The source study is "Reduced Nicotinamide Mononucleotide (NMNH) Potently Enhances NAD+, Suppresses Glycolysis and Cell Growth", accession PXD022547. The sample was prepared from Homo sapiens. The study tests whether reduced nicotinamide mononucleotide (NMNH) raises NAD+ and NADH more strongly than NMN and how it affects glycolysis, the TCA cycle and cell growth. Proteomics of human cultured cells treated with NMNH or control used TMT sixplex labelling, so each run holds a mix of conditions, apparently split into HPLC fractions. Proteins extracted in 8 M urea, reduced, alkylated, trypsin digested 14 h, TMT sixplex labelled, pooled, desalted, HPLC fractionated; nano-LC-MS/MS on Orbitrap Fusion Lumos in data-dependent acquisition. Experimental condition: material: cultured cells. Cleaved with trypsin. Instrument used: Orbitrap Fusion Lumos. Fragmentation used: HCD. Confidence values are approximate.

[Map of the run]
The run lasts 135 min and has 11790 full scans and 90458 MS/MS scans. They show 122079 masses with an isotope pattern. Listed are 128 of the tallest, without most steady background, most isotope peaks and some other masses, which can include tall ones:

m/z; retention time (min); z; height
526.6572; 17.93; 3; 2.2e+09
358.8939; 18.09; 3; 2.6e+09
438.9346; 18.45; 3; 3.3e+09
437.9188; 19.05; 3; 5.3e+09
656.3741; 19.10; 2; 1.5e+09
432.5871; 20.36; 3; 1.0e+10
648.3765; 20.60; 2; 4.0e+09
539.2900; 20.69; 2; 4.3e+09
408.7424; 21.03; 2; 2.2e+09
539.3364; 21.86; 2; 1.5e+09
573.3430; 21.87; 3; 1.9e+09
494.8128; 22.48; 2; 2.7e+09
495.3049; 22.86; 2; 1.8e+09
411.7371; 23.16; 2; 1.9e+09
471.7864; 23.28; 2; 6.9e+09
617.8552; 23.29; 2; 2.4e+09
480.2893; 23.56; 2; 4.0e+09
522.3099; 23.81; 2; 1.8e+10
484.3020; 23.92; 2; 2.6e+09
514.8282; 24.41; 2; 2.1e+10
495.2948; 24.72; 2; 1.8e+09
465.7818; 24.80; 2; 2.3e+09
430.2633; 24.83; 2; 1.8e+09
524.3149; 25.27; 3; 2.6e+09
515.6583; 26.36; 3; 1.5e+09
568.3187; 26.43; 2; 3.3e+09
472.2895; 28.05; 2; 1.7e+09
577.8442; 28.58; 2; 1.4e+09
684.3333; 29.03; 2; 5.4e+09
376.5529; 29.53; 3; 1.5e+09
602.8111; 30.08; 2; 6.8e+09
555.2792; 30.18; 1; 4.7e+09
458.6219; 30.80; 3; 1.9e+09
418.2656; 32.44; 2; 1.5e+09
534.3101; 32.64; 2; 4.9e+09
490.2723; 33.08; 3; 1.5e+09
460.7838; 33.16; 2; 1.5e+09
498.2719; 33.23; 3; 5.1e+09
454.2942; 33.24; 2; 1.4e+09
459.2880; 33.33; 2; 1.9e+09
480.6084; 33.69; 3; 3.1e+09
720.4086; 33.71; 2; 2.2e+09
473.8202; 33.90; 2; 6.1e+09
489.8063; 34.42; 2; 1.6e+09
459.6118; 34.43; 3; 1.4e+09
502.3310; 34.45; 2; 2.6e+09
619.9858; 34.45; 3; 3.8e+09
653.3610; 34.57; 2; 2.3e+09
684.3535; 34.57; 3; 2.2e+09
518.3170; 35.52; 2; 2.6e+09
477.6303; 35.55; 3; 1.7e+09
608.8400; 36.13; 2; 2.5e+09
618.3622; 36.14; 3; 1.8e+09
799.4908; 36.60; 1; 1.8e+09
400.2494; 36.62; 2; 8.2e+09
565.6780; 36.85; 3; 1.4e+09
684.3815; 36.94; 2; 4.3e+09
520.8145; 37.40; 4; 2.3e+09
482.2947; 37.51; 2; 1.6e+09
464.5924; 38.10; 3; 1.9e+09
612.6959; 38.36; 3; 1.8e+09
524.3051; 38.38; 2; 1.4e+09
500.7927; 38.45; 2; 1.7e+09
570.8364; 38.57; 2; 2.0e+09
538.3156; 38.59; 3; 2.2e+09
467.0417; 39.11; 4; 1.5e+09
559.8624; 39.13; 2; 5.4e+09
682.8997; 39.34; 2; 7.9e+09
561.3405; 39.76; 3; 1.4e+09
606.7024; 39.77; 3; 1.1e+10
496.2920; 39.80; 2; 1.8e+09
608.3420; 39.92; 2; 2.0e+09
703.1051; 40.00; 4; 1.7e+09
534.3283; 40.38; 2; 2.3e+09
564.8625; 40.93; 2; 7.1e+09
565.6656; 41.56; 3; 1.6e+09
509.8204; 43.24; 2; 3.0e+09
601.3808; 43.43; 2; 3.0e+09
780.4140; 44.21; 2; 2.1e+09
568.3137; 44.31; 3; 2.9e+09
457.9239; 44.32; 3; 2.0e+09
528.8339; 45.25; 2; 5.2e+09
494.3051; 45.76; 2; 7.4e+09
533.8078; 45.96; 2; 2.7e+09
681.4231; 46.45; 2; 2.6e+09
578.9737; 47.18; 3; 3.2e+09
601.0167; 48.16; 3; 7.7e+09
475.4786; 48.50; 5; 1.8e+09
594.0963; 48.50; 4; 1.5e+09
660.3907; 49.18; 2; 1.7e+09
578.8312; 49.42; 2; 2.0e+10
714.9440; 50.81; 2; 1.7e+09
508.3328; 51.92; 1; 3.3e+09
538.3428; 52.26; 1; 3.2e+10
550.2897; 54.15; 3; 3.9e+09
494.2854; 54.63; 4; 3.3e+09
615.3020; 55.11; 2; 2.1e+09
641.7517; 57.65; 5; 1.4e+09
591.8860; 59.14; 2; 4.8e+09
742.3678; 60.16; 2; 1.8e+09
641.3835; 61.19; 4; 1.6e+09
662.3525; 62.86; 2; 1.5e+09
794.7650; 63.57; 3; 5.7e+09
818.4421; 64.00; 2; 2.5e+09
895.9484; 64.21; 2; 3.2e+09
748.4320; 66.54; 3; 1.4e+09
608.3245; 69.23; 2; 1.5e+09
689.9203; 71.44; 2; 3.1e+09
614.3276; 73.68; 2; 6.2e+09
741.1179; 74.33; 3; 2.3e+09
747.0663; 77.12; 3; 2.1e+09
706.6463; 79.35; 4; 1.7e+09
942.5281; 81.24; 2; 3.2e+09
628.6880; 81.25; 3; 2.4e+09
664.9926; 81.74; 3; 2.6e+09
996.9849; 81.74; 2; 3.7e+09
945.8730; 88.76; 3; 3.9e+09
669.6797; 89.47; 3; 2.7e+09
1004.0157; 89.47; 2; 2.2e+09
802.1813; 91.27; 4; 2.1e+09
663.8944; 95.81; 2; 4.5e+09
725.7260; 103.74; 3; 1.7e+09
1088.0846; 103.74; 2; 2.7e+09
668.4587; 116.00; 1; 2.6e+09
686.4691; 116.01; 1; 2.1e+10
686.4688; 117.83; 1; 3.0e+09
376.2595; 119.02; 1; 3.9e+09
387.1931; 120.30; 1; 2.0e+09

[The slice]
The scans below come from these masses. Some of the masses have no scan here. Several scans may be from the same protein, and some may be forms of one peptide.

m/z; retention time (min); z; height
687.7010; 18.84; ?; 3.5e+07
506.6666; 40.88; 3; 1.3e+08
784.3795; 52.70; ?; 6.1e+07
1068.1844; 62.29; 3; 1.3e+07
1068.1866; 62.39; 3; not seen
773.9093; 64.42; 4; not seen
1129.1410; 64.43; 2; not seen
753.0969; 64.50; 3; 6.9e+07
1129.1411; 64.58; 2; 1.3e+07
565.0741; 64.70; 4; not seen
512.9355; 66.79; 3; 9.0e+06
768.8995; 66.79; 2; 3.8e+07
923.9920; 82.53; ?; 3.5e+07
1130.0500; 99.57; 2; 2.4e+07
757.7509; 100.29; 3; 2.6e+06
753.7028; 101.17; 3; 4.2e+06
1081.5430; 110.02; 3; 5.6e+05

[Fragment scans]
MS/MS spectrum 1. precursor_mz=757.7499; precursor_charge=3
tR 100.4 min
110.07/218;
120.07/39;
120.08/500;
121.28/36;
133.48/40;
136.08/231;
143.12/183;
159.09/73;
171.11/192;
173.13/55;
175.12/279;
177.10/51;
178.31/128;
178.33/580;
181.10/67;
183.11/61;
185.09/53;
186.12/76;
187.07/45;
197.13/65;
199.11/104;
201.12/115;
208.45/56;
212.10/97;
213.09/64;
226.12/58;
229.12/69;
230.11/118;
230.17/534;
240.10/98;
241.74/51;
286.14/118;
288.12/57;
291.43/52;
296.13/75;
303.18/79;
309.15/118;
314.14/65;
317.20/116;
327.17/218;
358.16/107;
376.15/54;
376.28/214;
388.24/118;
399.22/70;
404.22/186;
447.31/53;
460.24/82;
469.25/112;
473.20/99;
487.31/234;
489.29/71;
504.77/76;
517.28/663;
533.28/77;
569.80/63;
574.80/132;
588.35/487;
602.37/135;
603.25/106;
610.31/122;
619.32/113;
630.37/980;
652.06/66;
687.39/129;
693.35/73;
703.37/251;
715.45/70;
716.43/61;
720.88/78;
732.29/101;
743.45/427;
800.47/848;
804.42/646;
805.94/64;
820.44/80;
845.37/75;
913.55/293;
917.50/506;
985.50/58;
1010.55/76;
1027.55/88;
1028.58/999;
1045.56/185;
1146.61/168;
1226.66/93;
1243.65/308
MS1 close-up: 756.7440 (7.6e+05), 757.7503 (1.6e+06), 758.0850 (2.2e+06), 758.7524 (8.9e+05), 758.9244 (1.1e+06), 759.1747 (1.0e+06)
Proposed sequence: [+229.1629]-SAELLGLDPTQLTDALTQR - 0.99
Protein: Unconventional myosin-X (MYO10, Q9HD67)
Fragment assignments: 175.12 y1, 303.18 y2, 404.22 y3, 588.35 y5, 703.37 y6, 804.42 y7, 917.50 y8, 1045.56 y9, 1146.61 y10, 1243.65 y11, 317.20 b1, 388.24 b2, 517.28 b3, 630.37 b4, 743.45 b5, 800.47 b6, 913.55 b7, 1028.58 b8, 1226.66 b10, 1027.55 y9-H2O, 489.29 a3, 602.37 a4, 715.45 a5, 143.12 internal-LG-CO, 171.11 internal-LG, 181.10 internal-PT-H2O, 185.09 internal-DP-CO, 187.07 internal-DA, 199.11 internal-PT, 201.12 internal-LD-CO, 212.10 internal-TQ-H2O, 213.09 internal-DP, 229.12 internal-LD, 230.11 internal-TQ, 286.14 internal-GLD, 288.12 internal-TDA, 296.13 internal-DPT-H2O, 309.15 internal-PTQ-H2O, 314.14 internal-DPT, 327.17 internal-PTQ, 399.22 internal-LGLD, 230.17 cleaved tag

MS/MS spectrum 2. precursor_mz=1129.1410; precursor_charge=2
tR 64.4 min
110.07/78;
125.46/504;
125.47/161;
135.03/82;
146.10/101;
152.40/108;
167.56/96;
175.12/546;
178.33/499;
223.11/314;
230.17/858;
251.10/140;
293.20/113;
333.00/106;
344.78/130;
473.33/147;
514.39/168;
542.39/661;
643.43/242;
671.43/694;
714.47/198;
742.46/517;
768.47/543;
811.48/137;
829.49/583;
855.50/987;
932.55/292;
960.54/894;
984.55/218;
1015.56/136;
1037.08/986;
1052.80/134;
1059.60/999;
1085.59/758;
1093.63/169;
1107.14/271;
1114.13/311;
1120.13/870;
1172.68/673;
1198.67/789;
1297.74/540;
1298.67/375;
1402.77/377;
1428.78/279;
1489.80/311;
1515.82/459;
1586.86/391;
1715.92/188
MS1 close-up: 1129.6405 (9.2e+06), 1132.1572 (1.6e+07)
Proposed sequence: ALK[+229.1629]EASMVITESPAALQLR - 0.99
Protein: Stomatin (STOM, P27105)
Fragment assignments: 175.12 y1, 768.47 y7, 855.50 y8, 984.55 y9, 1085.59 y10, 1198.67 y11, 1297.74 y12, 1428.78 y13, 1515.82 y14, 1715.92 y16, 1037.08 y17++, 1093.63 y18++, 542.39 b3, 671.43 b4, 742.46 b5, 829.49 b6, 960.54 b7, 1059.60 b8, 1172.68 b9, 1402.77 b11, 1489.80 b12, 1586.86 b13, 811.48 b6-H2O, 514.39 a3, 643.43 a4, 714.47 a5, 1120.13 prec-H2O++, 230.17 cleaved tag

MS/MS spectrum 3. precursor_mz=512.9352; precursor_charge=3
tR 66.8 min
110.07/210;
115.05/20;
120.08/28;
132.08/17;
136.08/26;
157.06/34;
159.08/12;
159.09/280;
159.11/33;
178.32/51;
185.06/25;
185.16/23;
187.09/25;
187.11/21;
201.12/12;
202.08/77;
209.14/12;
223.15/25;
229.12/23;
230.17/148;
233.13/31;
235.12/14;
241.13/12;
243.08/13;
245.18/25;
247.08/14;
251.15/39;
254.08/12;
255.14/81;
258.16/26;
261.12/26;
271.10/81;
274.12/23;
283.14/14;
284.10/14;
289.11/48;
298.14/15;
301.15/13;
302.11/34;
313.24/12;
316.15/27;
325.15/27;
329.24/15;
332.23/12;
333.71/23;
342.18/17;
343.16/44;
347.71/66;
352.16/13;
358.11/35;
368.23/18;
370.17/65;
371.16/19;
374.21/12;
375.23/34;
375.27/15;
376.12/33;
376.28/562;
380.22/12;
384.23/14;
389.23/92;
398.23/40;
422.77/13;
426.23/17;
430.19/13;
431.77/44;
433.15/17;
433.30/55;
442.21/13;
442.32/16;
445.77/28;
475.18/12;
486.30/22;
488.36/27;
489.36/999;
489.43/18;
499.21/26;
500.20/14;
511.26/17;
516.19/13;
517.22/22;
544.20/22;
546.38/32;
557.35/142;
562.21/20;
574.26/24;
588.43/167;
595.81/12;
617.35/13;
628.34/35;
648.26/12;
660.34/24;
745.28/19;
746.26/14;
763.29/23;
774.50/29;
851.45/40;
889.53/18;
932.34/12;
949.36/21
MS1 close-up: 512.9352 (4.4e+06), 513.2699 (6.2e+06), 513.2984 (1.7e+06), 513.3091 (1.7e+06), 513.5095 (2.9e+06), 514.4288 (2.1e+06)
Proposed sequence: SNSVEMDWVLK[+229.1629] - 0.99
Protein: Heterogeneous nuclear ribonucleoprotein H2 (HNRNPH2, P55795)
Fragment assignments: 376.28 y1, 489.36 y2, 245.18 y2++, 588.43 y3, 774.50 y4, 889.53 y5, 202.08 b2, 289.11 b3, 517.22 b5, 648.26 b6, 763.29 b7, 949.36 b8, 185.06 b2-NH3, 271.10 b3-H2O, 370.17 b4-H2O, 371.16 b4-NH3, 499.21 b5-H2O, 500.20 b5-NH3, 745.28 b7-H2O, 746.26 b7-NH3, 932.34 b8-NH3, 261.12 a3, 159.11 internal-SV-CO, 187.11 internal-SV, 201.12 internal-VE-CO, 229.12 internal-VE, 247.08 internal-MD, 274.12 internal-DW-CO, 283.14 internal-NSV-H2O, 298.14 internal-SVE-H2O, 301.15 internal-NSV, 302.11 internal-DW, 316.15 internal-SVE, 358.11 internal-EMD-H2O, 376.12 internal-EMD, 433.15 internal-MDW, 475.18 internal-VEMD, 159.09 imm W, 230.17 cleaved tag

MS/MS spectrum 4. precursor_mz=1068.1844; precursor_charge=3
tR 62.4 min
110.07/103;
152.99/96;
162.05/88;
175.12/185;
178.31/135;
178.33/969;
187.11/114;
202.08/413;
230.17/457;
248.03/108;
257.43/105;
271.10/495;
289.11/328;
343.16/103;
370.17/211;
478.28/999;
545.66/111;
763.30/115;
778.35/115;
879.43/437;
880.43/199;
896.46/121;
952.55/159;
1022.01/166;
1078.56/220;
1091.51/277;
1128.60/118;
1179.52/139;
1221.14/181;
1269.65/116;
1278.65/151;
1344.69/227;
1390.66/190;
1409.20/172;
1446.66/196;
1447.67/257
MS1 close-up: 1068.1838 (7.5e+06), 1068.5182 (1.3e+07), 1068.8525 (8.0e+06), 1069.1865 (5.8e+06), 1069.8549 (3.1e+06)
Proposed sequence: SNSVEMDWVLK[+229.1629]HTGPNSPDTANDGFVR - 0.90
Protein: Heterogeneous nuclear ribonucleoprotein H2 (HNRNPH2, P55795)
Fragment assignments: 175.12 y1, 478.28 y4, 879.43 y8, 1091.51 y10, 1446.66 y14, 202.08 b2, 289.11 b3, 271.10 b3-H2O, 370.17 b4-H2O, 187.11 internal-SV, 110.07 imm H, 230.17 cleaved tag, 1447.67 y14 isotope

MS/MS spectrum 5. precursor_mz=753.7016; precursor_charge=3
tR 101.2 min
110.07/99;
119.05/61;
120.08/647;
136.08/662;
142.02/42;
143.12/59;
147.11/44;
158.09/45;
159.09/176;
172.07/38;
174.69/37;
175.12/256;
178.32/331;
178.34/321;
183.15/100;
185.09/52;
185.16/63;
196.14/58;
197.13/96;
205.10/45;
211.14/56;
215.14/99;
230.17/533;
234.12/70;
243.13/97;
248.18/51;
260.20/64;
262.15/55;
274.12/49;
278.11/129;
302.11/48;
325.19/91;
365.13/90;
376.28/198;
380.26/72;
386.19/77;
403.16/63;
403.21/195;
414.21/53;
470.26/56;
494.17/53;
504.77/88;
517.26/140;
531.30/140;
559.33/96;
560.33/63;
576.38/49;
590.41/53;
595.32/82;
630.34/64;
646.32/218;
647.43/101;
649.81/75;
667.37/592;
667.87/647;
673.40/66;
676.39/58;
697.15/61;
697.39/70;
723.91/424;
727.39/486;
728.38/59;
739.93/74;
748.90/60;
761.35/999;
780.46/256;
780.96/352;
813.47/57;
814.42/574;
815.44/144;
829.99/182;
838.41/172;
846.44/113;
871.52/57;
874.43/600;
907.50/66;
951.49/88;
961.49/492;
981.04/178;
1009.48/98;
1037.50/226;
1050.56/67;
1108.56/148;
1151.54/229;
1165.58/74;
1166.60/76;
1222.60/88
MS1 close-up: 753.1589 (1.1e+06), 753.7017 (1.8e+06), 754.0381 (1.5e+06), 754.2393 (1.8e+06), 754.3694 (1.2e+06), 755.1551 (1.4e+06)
Proposed sequence: [+229.1629]-ATEN[+0.9840]DIYNFFSPLNPMR - 0.99
Protein: Heterogeneous nuclear ribonucleoprotein H2 (HNRNPH2, P55795)
Fragment assignments: 175.12 y1, 403.21 y3, 517.26 y4, 630.34 y5, 727.39 y6, 814.42 y7, 961.49 y8, 1108.56 y9, 1222.60 y10, 531.30 b3, 646.32 b4, 761.35 b5, 874.43 b6, 1037.50 b7, 1151.54 b8, 158.09 y1-NH3, 386.19 y3-NH3, 846.44 a6, 183.15 internal-PL-CO, 185.09 internal-SP, 211.14 internal-PL, 278.11 internal-YN, 325.19 internal-PLN, 120.08 imm F, 136.08 imm Y, 230.17 cleaved tag

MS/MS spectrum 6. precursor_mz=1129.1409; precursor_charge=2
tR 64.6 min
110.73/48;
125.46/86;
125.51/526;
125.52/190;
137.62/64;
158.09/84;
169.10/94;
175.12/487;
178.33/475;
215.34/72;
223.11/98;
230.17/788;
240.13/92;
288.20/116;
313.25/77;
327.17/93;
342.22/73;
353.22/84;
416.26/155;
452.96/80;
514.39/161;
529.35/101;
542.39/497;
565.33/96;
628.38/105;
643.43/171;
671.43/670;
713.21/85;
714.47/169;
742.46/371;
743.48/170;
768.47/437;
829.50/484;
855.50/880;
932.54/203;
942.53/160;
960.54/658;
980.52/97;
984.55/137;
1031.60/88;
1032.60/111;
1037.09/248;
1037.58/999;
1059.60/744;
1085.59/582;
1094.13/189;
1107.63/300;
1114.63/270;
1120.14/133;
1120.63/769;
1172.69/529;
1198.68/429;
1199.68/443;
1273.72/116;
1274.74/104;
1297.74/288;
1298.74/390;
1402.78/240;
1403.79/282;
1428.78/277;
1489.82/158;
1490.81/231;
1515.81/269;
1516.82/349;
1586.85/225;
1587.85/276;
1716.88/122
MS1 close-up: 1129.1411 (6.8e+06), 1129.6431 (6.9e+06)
The same precursor as scan 2 and at about the same time. Shared peaks include that scan's y8, y9, y10, y11, y12, y13, y14 and y17++.
Proposed sequence: ALK[+229.1629]EASMVITESPAALQLR - 0.99
Protein: Stomatin (STOM, P27105)
Fragment assignments: 175.12 y1, 288.20 y2, 416.26 y3, 529.35 y4, 768.47 y7, 855.50 y8, 984.55 y9, 1085.59 y10, 1198.68 y11, 1297.74 y12, 1428.78 y13, 1515.81 y14, 1037.09 y17++, 542.39 b3, 671.43 b4, 742.46 b5, 829.50 b6, 960.54 b7, 1059.60 b8, 1172.69 b9, 1273.72 b10, 1402.78 b11, 1489.82 b12, 1586.85 b13, 158.09 y1-NH3, 942.53 b7-H2O, 514.39 a3, 714.47 a5, 932.54 a7, 1031.60 a8, 1120.14 prec-H2O++, 1120.63 prec-NH3++, 169.10 internal-PA, 240.13 internal-PAA, 353.22 internal-PAAL, 230.17 cleaved tag, 1199.68 y11 isotope, 1298.74 y12 isotope, 1403.79 b11 isotope, 1490.81 b12 isotope, 1516.82 y14 isotope, 1587.85 b13 isotope

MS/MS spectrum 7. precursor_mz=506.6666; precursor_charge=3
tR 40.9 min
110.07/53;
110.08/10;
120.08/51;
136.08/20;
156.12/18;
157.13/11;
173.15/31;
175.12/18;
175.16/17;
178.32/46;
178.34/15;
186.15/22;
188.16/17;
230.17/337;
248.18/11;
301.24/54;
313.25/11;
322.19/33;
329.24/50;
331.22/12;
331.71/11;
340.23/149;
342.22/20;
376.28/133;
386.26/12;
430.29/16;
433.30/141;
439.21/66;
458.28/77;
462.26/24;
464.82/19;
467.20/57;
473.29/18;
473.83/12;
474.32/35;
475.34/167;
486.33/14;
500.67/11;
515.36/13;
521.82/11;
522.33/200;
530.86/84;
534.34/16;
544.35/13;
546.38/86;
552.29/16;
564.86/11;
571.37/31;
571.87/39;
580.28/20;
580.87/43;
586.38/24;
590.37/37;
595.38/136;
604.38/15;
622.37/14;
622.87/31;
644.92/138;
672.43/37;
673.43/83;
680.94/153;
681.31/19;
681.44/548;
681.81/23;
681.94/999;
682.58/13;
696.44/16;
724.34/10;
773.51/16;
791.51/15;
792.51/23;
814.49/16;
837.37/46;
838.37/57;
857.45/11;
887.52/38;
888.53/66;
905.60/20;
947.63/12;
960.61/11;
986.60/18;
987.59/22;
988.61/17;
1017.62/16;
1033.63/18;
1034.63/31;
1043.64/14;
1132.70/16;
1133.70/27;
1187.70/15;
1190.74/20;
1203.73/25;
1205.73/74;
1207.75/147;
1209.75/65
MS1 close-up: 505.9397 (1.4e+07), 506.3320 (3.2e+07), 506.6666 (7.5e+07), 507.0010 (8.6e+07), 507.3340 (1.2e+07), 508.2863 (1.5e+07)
Proposed sequence: [+229.1629]-VEIK[+229.1629]DVK[+229.1629] - 0.99
Protein: Stomatin (STOM, P27105)
Fragment assignments: 376.28 y1, 475.34 y2, 590.37 y3, 947.63 y4, 474.32 y4++, 530.86 y5++, 595.38 y6++, 329.24 b1, 458.28 b2, 571.37 b3, 464.82 b4++, 1043.64 b5, 522.33 b5++, 571.87 b6++, 586.38 y6-H2O++, 301.24 a1, 430.29 a2, 500.67 prec-H2O+++, 230.17 cleaved tag

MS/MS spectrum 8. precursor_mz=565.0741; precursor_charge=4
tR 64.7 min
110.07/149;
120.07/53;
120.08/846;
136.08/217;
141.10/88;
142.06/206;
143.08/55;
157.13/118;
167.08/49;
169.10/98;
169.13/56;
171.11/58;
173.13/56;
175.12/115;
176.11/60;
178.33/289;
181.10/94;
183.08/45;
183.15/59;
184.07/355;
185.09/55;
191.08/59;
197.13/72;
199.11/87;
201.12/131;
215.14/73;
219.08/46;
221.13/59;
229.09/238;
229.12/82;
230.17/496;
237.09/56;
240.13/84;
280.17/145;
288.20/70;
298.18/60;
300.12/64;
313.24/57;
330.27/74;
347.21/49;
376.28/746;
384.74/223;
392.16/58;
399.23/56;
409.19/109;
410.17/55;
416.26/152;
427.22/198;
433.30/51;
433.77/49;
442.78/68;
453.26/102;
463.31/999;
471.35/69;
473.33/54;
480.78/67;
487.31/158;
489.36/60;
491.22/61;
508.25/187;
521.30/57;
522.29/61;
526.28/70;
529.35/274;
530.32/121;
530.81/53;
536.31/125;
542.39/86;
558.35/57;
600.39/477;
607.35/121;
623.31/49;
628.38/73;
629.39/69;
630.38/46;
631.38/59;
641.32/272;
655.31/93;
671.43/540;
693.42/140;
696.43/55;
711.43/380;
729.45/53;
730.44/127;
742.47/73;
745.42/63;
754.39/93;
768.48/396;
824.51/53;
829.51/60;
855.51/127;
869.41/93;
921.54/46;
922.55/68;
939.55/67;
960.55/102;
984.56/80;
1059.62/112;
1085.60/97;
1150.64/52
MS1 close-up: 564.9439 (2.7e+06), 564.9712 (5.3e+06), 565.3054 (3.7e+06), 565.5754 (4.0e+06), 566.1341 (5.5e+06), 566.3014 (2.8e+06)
The same neutral mass as scan 6, in a different charge state and at about the same time. Shared peaks include scan 6's y1, y2, y3, y4, y7, y8, y9 and y10.
Proposed sequence: ALK[+229.1629]EASMVITESPAALQLR - 0.99
Protein: Stomatin (STOM, P27105)
Fragment assignments: 175.12 y1, 288.20 y2, 416.26 y3, 529.35 y4, 600.39 y5, 768.48 y7, 384.74 y7++, 855.51 y8, 984.56 y9, 1085.60 y10, 542.39 b3, 671.43 b4, 742.47 b5, 829.51 b6, 960.55 b7, 480.78 b7++, 1059.62 b8, 530.32 b8++, 745.42 b12++, 399.23 y3-NH3, 521.30 b8-H2O++, 628.38 b10-H2O++, 157.13 a2, 240.13 internal-PAA, 558.35 internal-K[+229.1629]EA, 230.17 cleaved tag

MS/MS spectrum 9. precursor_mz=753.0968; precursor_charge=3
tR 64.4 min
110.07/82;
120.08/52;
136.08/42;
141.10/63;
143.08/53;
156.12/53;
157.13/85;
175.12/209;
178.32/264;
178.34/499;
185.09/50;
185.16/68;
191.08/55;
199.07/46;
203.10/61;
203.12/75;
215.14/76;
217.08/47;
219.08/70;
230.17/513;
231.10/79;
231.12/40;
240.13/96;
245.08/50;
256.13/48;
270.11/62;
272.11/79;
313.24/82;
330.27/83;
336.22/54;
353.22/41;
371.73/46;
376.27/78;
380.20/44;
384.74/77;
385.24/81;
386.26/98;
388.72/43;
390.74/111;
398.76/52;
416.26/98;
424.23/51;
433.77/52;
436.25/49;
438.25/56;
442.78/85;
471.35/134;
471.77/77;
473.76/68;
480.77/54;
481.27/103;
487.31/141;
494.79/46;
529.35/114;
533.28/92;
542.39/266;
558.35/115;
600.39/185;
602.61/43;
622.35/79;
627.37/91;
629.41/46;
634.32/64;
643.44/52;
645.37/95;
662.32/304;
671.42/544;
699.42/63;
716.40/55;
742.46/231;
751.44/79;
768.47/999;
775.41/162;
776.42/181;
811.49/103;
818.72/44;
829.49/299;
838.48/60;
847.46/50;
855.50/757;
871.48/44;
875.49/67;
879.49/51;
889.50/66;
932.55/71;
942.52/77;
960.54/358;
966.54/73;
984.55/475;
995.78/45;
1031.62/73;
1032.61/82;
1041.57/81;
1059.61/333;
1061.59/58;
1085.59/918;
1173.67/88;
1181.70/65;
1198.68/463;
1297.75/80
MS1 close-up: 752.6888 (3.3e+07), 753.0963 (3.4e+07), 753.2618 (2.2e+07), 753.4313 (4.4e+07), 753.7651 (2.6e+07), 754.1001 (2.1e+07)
Same neutral mass as scan 2, at another charge and at about the same time. Recurring here: scan 2's b8, y1, y7, y8, y9, y10, y11 and y12.
Proposed sequence: ALK[+229.1629]EASMVITESPAALQLR - 0.99
Protein: Stomatin (STOM, P27105)
Fragment assignments: 175.12 y1, 416.26 y3, 529.35 y4, 600.39 y5, 768.47 y7, 384.74 y7++, 855.50 y8, 984.55 y9, 1085.59 y10, 1198.68 y11, 1297.75 y12, 542.39 b3, 671.42 b4, 336.22 b4++, 742.46 b5, 371.73 b5++, 829.49 b6, 960.54 b7, 480.77 b7++, 1059.61 b8, 751.44 y7-NH3, 838.48 y8-NH3, 966.54 y9-H2O, 811.49 b6-H2O, 942.52 b7-H2O, 471.77 b7-H2O++, 157.13 a2, 643.44 a4, 932.55 a7, 143.08 internal-AA, 185.09 internal-SP, 191.08 internal-SM-CO, 199.07 internal-ES-H2O, 203.10 internal-TE-CO, 215.14 internal-IT, 217.08 internal-ES, 219.08 internal-SM, 231.10 internal-TE, 240.13 internal-PAA, 256.13 internal-SPA, 353.22 internal-PAAL, 471.35 internal-LK[+229.1629], 481.27 internal-PAALQ, 487.31 internal-K[+229.1629]E, 558.35 internal-K[+229.1629]EA, 645.37 internal-K[+229.1629]EAS, 230.17 cleaved tag

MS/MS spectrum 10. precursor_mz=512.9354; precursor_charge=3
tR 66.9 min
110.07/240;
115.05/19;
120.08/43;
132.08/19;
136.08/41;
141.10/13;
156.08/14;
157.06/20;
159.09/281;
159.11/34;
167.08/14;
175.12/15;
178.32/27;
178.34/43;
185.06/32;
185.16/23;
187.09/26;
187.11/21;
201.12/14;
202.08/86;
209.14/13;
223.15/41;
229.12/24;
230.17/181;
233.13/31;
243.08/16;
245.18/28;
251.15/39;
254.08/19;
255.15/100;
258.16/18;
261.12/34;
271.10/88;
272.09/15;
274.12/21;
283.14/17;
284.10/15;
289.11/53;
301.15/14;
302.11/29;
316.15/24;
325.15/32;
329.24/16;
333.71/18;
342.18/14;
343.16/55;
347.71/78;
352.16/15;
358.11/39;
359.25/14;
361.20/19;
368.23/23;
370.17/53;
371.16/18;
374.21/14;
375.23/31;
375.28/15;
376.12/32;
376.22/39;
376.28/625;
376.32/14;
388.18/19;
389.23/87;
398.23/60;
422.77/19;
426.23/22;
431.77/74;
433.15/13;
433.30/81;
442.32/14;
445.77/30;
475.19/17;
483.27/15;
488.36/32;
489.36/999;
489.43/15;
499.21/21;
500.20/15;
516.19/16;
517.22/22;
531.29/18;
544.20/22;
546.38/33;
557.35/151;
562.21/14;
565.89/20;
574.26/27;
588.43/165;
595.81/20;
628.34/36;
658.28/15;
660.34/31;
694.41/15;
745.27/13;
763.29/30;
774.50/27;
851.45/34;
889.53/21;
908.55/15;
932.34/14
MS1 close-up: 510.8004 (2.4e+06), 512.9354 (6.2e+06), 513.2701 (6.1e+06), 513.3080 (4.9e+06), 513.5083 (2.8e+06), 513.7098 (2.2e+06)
Same precursor as scan 3 and at about the same time. Shared peaks include that scan's b5, b7, y1, y2, y2++, y3, y4 and y5.
Proposed sequence: SNSVEMDWVLK[+229.1629] - 0.99
Protein: Heterogeneous nuclear ribonucleoprotein H2 (HNRNPH2, P55795)
Fragment assignments: 376.28 y1, 489.36 y2, 245.18 y2++, 588.43 y3, 774.50 y4, 889.53 y5, 202.08 b2, 289.11 b3, 388.18 b4, 517.22 b5, 763.29 b7, 359.25 y1-NH3, 185.06 b2-NH3, 271.10 b3-H2O, 272.09 b3-NH3, 370.17 b4-H2O, 371.16 b4-NH3, 499.21 b5-H2O, 500.20 b5-NH3, 932.34 b8-NH3, 261.12 a3, 159.11 internal-SV-CO, 187.11 internal-SV, 201.12 internal-VE-CO, 229.12 internal-VE, 274.12 internal-DW-CO, 301.15 internal-NSV, 302.11 internal-DW, 316.15 internal-SVE, 358.11 internal-EMD-H2O, 376.12 internal-EMD, 433.15 internal-MDW, 475.19 internal-VEMD, 159.09 imm W, 230.17 cleaved tag

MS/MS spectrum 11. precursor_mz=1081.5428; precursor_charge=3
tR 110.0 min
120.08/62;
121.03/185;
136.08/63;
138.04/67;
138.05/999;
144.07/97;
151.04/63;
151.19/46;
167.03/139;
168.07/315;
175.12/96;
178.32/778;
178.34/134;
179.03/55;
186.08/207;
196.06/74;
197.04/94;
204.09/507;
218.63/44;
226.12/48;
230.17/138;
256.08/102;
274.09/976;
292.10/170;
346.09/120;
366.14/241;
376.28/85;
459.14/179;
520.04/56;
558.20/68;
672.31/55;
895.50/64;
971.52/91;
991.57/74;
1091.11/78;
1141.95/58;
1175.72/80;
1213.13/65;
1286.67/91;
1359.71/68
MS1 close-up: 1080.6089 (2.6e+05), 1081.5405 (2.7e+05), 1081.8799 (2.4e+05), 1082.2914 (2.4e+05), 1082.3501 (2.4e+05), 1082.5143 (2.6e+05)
Proposed sequence: [+42.0106]-ADDDVLFEDVYELC[+57.0215]EVIGK[+229.1629]GPFSVVR - 0.90
Protein: Peripheral plasma membrane protein CASK (CASK, O14936)
Fragment assignments: 175.12 y1, 1175.72 y9, 895.50 y14++, 1091.11 y17++, 1213.13 y19++, 1286.67 y20++, 459.14 b4, 558.20 b5, 120.08 imm F, 136.08 imm Y, 230.17 cleaved tag

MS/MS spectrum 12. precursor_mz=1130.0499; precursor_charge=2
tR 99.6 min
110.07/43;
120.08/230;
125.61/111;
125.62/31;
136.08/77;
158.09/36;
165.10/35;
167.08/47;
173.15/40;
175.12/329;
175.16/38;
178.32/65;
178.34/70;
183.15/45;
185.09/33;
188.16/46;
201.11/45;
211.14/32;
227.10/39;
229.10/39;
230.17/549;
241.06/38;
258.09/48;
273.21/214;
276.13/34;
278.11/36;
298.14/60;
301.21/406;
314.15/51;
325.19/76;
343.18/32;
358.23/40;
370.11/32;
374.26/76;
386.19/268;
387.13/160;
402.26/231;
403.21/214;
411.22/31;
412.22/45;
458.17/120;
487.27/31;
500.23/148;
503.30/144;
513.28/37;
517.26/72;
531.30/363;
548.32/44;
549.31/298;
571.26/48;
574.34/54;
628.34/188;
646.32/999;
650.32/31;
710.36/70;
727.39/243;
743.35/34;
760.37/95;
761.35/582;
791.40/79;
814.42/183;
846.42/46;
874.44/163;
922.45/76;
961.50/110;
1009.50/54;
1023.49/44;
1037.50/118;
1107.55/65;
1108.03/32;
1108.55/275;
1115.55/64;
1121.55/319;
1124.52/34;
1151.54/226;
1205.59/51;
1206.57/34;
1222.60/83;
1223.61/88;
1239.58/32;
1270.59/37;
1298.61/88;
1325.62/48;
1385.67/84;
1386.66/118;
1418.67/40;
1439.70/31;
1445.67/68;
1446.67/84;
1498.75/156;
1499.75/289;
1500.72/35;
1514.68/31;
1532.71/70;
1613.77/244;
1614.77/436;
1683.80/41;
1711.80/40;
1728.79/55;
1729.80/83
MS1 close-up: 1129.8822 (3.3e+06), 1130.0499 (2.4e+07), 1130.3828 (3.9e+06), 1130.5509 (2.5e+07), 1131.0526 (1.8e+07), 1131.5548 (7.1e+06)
The same neutral mass as scan 5, in a different charge state, but 2 min earlier. The peaks in common include scan 5's y1, y3, y4, y6, y7, y8, y9 and y10.
Proposed sequence: [+229.1629]-ATEN[+0.9840]DIYNFFSPLNPMR - 0.99
Protein: Heterogeneous nuclear ribonucleoprotein H2 (HNRNPH2, P55795)
Fragment assignments: 175.12 y1, 403.21 y3, 517.26 y4, 727.39 y6, 814.42 y7, 961.50 y8, 1108.55 y9, 1222.60 y10, 1385.67 y11, 1498.75 y12, 1613.77 y13, 1728.79 y14, 301.21 b1, 402.26 b2, 531.30 b3, 646.32 b4, 761.35 b5, 874.44 b6, 1037.50 b7, 1151.54 b8, 1298.61 b9, 1445.67 b10, 1532.71 b11, 158.09 y1-NH3, 386.19 y3-NH3, 500.23 y4-NH3, 710.36 y6-NH3, 1205.59 y10-NH3, 1711.80 y14-NH3, 513.28 b3-H2O, 743.35 b5-H2O, 273.21 a1, 374.26 a2, 503.30 a3, 1009.50 a7, 1121.55 prec-NH3++, 167.08 internal-SP-H2O, 183.15 internal-PL-CO, 185.09 internal-SP, 201.11 internal-PM-CO, 211.14 internal-PL, 229.10 internal-PM, 278.11 internal-YN, 325.19 internal-PLN, 412.22 internal-SPLN, 120.08 imm F, 136.08 imm Y, 230.17 cleaved tag, 1223.61 y10 isotope, 1386.66 y11 isotope, 1446.67 b10 isotope, 1614.77 y13 isotope, 1729.80 y14 isotope

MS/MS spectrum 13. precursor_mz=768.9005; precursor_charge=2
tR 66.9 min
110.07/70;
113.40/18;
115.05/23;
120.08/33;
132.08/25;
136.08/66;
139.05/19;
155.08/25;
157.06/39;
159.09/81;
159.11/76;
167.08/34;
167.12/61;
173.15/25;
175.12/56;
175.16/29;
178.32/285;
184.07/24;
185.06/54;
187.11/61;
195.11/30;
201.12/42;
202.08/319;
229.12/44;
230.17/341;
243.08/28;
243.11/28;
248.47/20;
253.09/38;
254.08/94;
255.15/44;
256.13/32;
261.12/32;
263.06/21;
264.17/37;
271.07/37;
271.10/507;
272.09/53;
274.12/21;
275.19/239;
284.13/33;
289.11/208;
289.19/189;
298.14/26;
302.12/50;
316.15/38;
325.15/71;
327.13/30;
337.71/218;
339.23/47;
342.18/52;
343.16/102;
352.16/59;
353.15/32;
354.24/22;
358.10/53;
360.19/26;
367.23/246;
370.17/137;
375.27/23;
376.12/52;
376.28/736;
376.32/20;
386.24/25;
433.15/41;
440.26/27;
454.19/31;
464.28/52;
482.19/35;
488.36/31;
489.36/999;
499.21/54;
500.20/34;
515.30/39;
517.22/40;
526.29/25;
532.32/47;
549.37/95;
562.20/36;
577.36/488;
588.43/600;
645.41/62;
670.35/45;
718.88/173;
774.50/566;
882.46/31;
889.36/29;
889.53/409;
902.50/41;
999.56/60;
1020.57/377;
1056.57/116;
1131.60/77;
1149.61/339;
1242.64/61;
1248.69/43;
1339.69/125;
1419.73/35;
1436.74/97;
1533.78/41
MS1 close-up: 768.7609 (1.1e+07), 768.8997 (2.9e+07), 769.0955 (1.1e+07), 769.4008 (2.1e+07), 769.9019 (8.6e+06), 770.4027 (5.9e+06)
The same neutral mass as scan 10, at another charge and at about the same time. The peaks in common include that scan's b2, b3, b5, y1, y2, y3, y4 and y5.
Proposed sequence: SNSVEMDWVLK[+229.1629] - 0.99
Protein: Heterogeneous nuclear ribonucleoprotein H2 (HNRNPH2, P55795)
Fragment assignments: 376.28 y1, 489.36 y2, 588.43 y3, 774.50 y4, 889.53 y5, 1020.57 y6, 1149.61 y7, 1248.69 y8, 202.08 b2, 289.11 b3, 517.22 b5, 1131.60 y7-H2O, 184.07 b2-H2O, 185.06 b2-NH3, 271.10 b3-H2O, 272.09 b3-NH3, 370.17 b4-H2O, 499.21 b5-H2O, 500.20 b5-NH3, 261.12 a3, 159.11 internal-SV-CO, 187.11 internal-SV, 201.12 internal-VE-CO, 229.12 internal-VE, 274.12 internal-DW-CO, 298.14 internal-SVE-H2O, 302.12 internal-DW, 316.15 internal-SVE, 358.10 internal-EMD-H2O, 376.12 internal-EMD, 433.15 internal-MDW, 159.09 imm W, 230.17 cleaved tag

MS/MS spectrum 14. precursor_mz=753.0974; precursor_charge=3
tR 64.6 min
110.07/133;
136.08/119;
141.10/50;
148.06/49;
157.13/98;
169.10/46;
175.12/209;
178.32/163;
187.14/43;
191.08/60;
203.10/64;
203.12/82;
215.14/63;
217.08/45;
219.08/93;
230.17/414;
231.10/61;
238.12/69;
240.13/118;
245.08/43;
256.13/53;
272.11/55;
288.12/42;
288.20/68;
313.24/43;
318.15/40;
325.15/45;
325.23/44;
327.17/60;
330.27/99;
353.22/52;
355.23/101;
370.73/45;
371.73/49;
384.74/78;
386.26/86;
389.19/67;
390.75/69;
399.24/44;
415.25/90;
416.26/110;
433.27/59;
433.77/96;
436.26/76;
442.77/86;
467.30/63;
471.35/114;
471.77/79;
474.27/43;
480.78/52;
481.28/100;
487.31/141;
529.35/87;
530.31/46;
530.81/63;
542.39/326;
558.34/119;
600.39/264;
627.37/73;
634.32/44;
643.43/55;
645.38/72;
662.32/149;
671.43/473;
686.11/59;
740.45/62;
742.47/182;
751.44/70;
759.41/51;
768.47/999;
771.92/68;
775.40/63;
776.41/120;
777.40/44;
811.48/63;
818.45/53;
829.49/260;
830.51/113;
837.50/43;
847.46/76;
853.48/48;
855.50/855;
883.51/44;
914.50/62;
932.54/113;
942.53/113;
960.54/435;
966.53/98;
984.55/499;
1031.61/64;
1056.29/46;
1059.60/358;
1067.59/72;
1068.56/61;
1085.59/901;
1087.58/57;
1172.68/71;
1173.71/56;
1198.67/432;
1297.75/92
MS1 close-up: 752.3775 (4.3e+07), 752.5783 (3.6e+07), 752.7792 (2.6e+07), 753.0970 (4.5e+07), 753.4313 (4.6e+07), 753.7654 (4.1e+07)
Same precursor as scan 9 and at about the same time. Shared peaks include that scan's y5, y7, y7++, y8, y9, y10, y11 and y12.
Proposed sequence: ALK[+229.1629]EASMVITESPAALQLR - 0.99
Protein: Stomatin (STOM, P27105)
Fragment assignments: 175.12 y1, 288.20 y2, 416.26 y3, 529.35 y4, 600.39 y5, 768.47 y7, 384.74 y7++, 855.50 y8, 984.55 y9, 1085.59 y10, 1198.67 y11, 1297.75 y12, 542.39 b3, 671.43 b4, 742.47 b5, 829.49 b6, 415.25 b6++, 960.54 b7, 480.78 b7++, 1059.60 b8, 530.31 b8++, 1172.68 b9, 399.24 y3-NH3, 751.44 y7-NH3, 837.50 y8-H2O, 966.53 y9-H2O, 1067.59 y10-H2O, 1068.56 y10-NH3, 811.48 b6-H2O, 942.53 b7-H2O, 471.77 b7-H2O++, 157.13 a2, 932.54 a7, 1031.61 a8, 141.10 internal-PA-CO, 169.10 internal-PA, 187.14 internal-IT-CO, 191.08 internal-SM-CO, 203.10 internal-TE-CO, 215.14 internal-IT, 217.08 internal-ES, 219.08 internal-SM, 231.10 internal-TE, 238.12 internal-SPA-H2O, 240.13 internal-PAA, 256.13 internal-SPA, 318.15 internal-SMV, 327.17 internal-SPAA, 353.22 internal-PAAL, 471.35 internal-LK[+229.1629], 481.28 internal-PAALQ, 487.31 internal-K[+229.1629]E, 558.34 internal-K[+229.1629]EA, 645.38 internal-K[+229.1629]EAS, 230.17 cleaved tag

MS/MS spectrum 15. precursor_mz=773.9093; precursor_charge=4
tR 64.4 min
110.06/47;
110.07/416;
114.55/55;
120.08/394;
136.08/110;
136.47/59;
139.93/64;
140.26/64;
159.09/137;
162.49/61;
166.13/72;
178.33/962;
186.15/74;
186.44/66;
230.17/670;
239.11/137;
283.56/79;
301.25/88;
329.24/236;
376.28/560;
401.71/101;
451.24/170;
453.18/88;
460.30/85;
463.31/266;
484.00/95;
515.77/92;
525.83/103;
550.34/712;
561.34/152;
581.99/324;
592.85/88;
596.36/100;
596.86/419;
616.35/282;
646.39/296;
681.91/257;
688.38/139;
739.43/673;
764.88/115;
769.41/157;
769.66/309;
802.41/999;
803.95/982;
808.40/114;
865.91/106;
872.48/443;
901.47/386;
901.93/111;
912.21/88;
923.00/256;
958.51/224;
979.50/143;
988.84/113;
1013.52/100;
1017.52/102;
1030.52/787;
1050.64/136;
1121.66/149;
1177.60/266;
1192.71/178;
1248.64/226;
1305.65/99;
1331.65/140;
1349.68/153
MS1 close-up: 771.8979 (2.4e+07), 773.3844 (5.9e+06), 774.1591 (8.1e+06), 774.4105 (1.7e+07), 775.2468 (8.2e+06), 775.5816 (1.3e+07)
Proposed sequence: [+229.1629]-VTGEADVEFATHEDAVAAMAK[+229.1629]DK[+229.1629] - 0.99
Protein: Heterogeneous nuclear ribonucleoprotein H2 (HNRNPH2, P55795)
Fragment assignments: 376.28 y1, 460.30 y4++, 1050.64 y5, 525.83 y5++, 561.34 y6++, 1192.71 y7, 596.86 y7++, 646.39 y8++, 681.91 y9++, 739.43 y10++, 803.95 y11++, 872.48 y12++, 581.99 y12+++, 923.00 y13++, 958.51 y14++, 329.24 b1, 616.35 b4, 802.41 b6, 1030.52 b8, 1177.60 b9, 1248.64 b10, 1349.68 b11, 808.40 b13++, 865.91 b14++, 301.25 a1, 769.41 prec-H2O++++, 769.66 prec-NH3++++, 239.11 internal-TH, 110.07 imm H, 120.08 imm F, 230.17 cleaved tag

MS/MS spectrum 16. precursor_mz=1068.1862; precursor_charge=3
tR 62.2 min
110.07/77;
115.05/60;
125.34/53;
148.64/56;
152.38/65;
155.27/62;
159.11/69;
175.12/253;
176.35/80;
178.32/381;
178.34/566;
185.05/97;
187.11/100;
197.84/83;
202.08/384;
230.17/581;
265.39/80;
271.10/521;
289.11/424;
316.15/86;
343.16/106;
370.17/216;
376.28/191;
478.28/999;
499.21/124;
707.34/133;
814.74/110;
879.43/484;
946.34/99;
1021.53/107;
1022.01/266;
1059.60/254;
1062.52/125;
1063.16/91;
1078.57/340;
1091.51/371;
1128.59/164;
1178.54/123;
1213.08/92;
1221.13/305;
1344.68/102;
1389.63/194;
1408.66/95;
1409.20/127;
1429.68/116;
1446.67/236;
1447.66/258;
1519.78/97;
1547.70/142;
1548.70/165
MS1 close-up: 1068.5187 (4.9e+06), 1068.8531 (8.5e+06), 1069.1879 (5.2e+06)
Same precursor as scan 4 and at about the same time. Recurring here: that scan's b2, b3, y1, y4, y8, y10 and y14.
Proposed sequence: SNSVEMDWVLK[+229.1629]HTGPNSPDTANDGFVR - 0.99
Protein: Heterogeneous nuclear ribonucleoprotein H2 (HNRNPH2, P55795)
Fragment assignments: 175.12 y1, 478.28 y4, 707.34 y6, 879.43 y8, 1091.51 y10, 1178.54 y11, 1389.63 y13, 1446.67 y14, 1547.70 y15, 1021.53 y17++, 202.08 b2, 289.11 b3, 1213.08 b20++, 185.05 b2-NH3, 271.10 b3-H2O, 370.17 b4-H2O, 499.21 b5-H2O, 1062.52 prec-NH3+++, 159.11 internal-SV-CO, 187.11 internal-SV, 316.15 internal-SVE, 110.07 imm H, 230.17 cleaved tag, 1447.66 y14 isotope, 1548.70 y15 isotope

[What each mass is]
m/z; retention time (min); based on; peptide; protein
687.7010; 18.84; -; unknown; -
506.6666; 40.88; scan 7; [+229.1629]-VEIK[+229.1629]DVK[+229.1629]; STOM
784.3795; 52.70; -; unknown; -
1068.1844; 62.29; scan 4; SNSVEMDWVLK[+229.1629]HTGPNSPDTANDGFVR; HNRNPH2
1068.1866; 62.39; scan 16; SNSVEMDWVLK[+229.1629]HTGPNSPDTANDGFVR; HNRNPH2
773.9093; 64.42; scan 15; [+229.1629]-VTGEADVEFATHEDAVAAMAK[+229.1629]DK[+229.1629]; HNRNPH2
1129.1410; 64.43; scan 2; ALK[+229.1629]EASMVITESPAALQLR; STOM
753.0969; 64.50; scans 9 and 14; ALK[+229.1629]EASMVITESPAALQLR; STOM
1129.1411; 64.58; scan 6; ALK[+229.1629]EASMVITESPAALQLR; STOM
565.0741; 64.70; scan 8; ALK[+229.1629]EASMVITESPAALQLR; STOM
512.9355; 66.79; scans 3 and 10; SNSVEMDWVLK[+229.1629]; HNRNPH2
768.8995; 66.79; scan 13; SNSVEMDWVLK[+229.1629]; HNRNPH2
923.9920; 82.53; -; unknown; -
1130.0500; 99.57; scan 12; [+229.1629]-ATEN[+0.9840]DIYNFFSPLNPMR; HNRNPH2
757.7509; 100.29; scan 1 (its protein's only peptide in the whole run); [+229.1629]-SAELLGLDPTQLTDALTQR; MYO10 (rests on one peptide)
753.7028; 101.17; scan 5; [+229.1629]-ATEN[+0.9840]DIYNFFSPLNPMR; HNRNPH2
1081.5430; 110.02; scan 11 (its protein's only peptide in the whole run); [+42.0106]-ADDDVLFEDVYELC[+57.0215]EVIGK[+229.1629]GPFSVVR; CASK (rests on one peptide)

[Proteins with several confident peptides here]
- Scans 2, 6, 7, 8, 9 and 14: 2 peptides of Stomatin (STOM, P27105). These scans cover residues 192-198 and 233-251 of its 288 residues.
- Scans 3, 4, 5, 10, 12, 13, 15 and 16: 4 peptides of Heterogeneous nuclear ribonucleoprotein H2 (HNRNPH2, P55795). These scans cover residues 88-114, 300-316 and 327-349 of its 449 residues.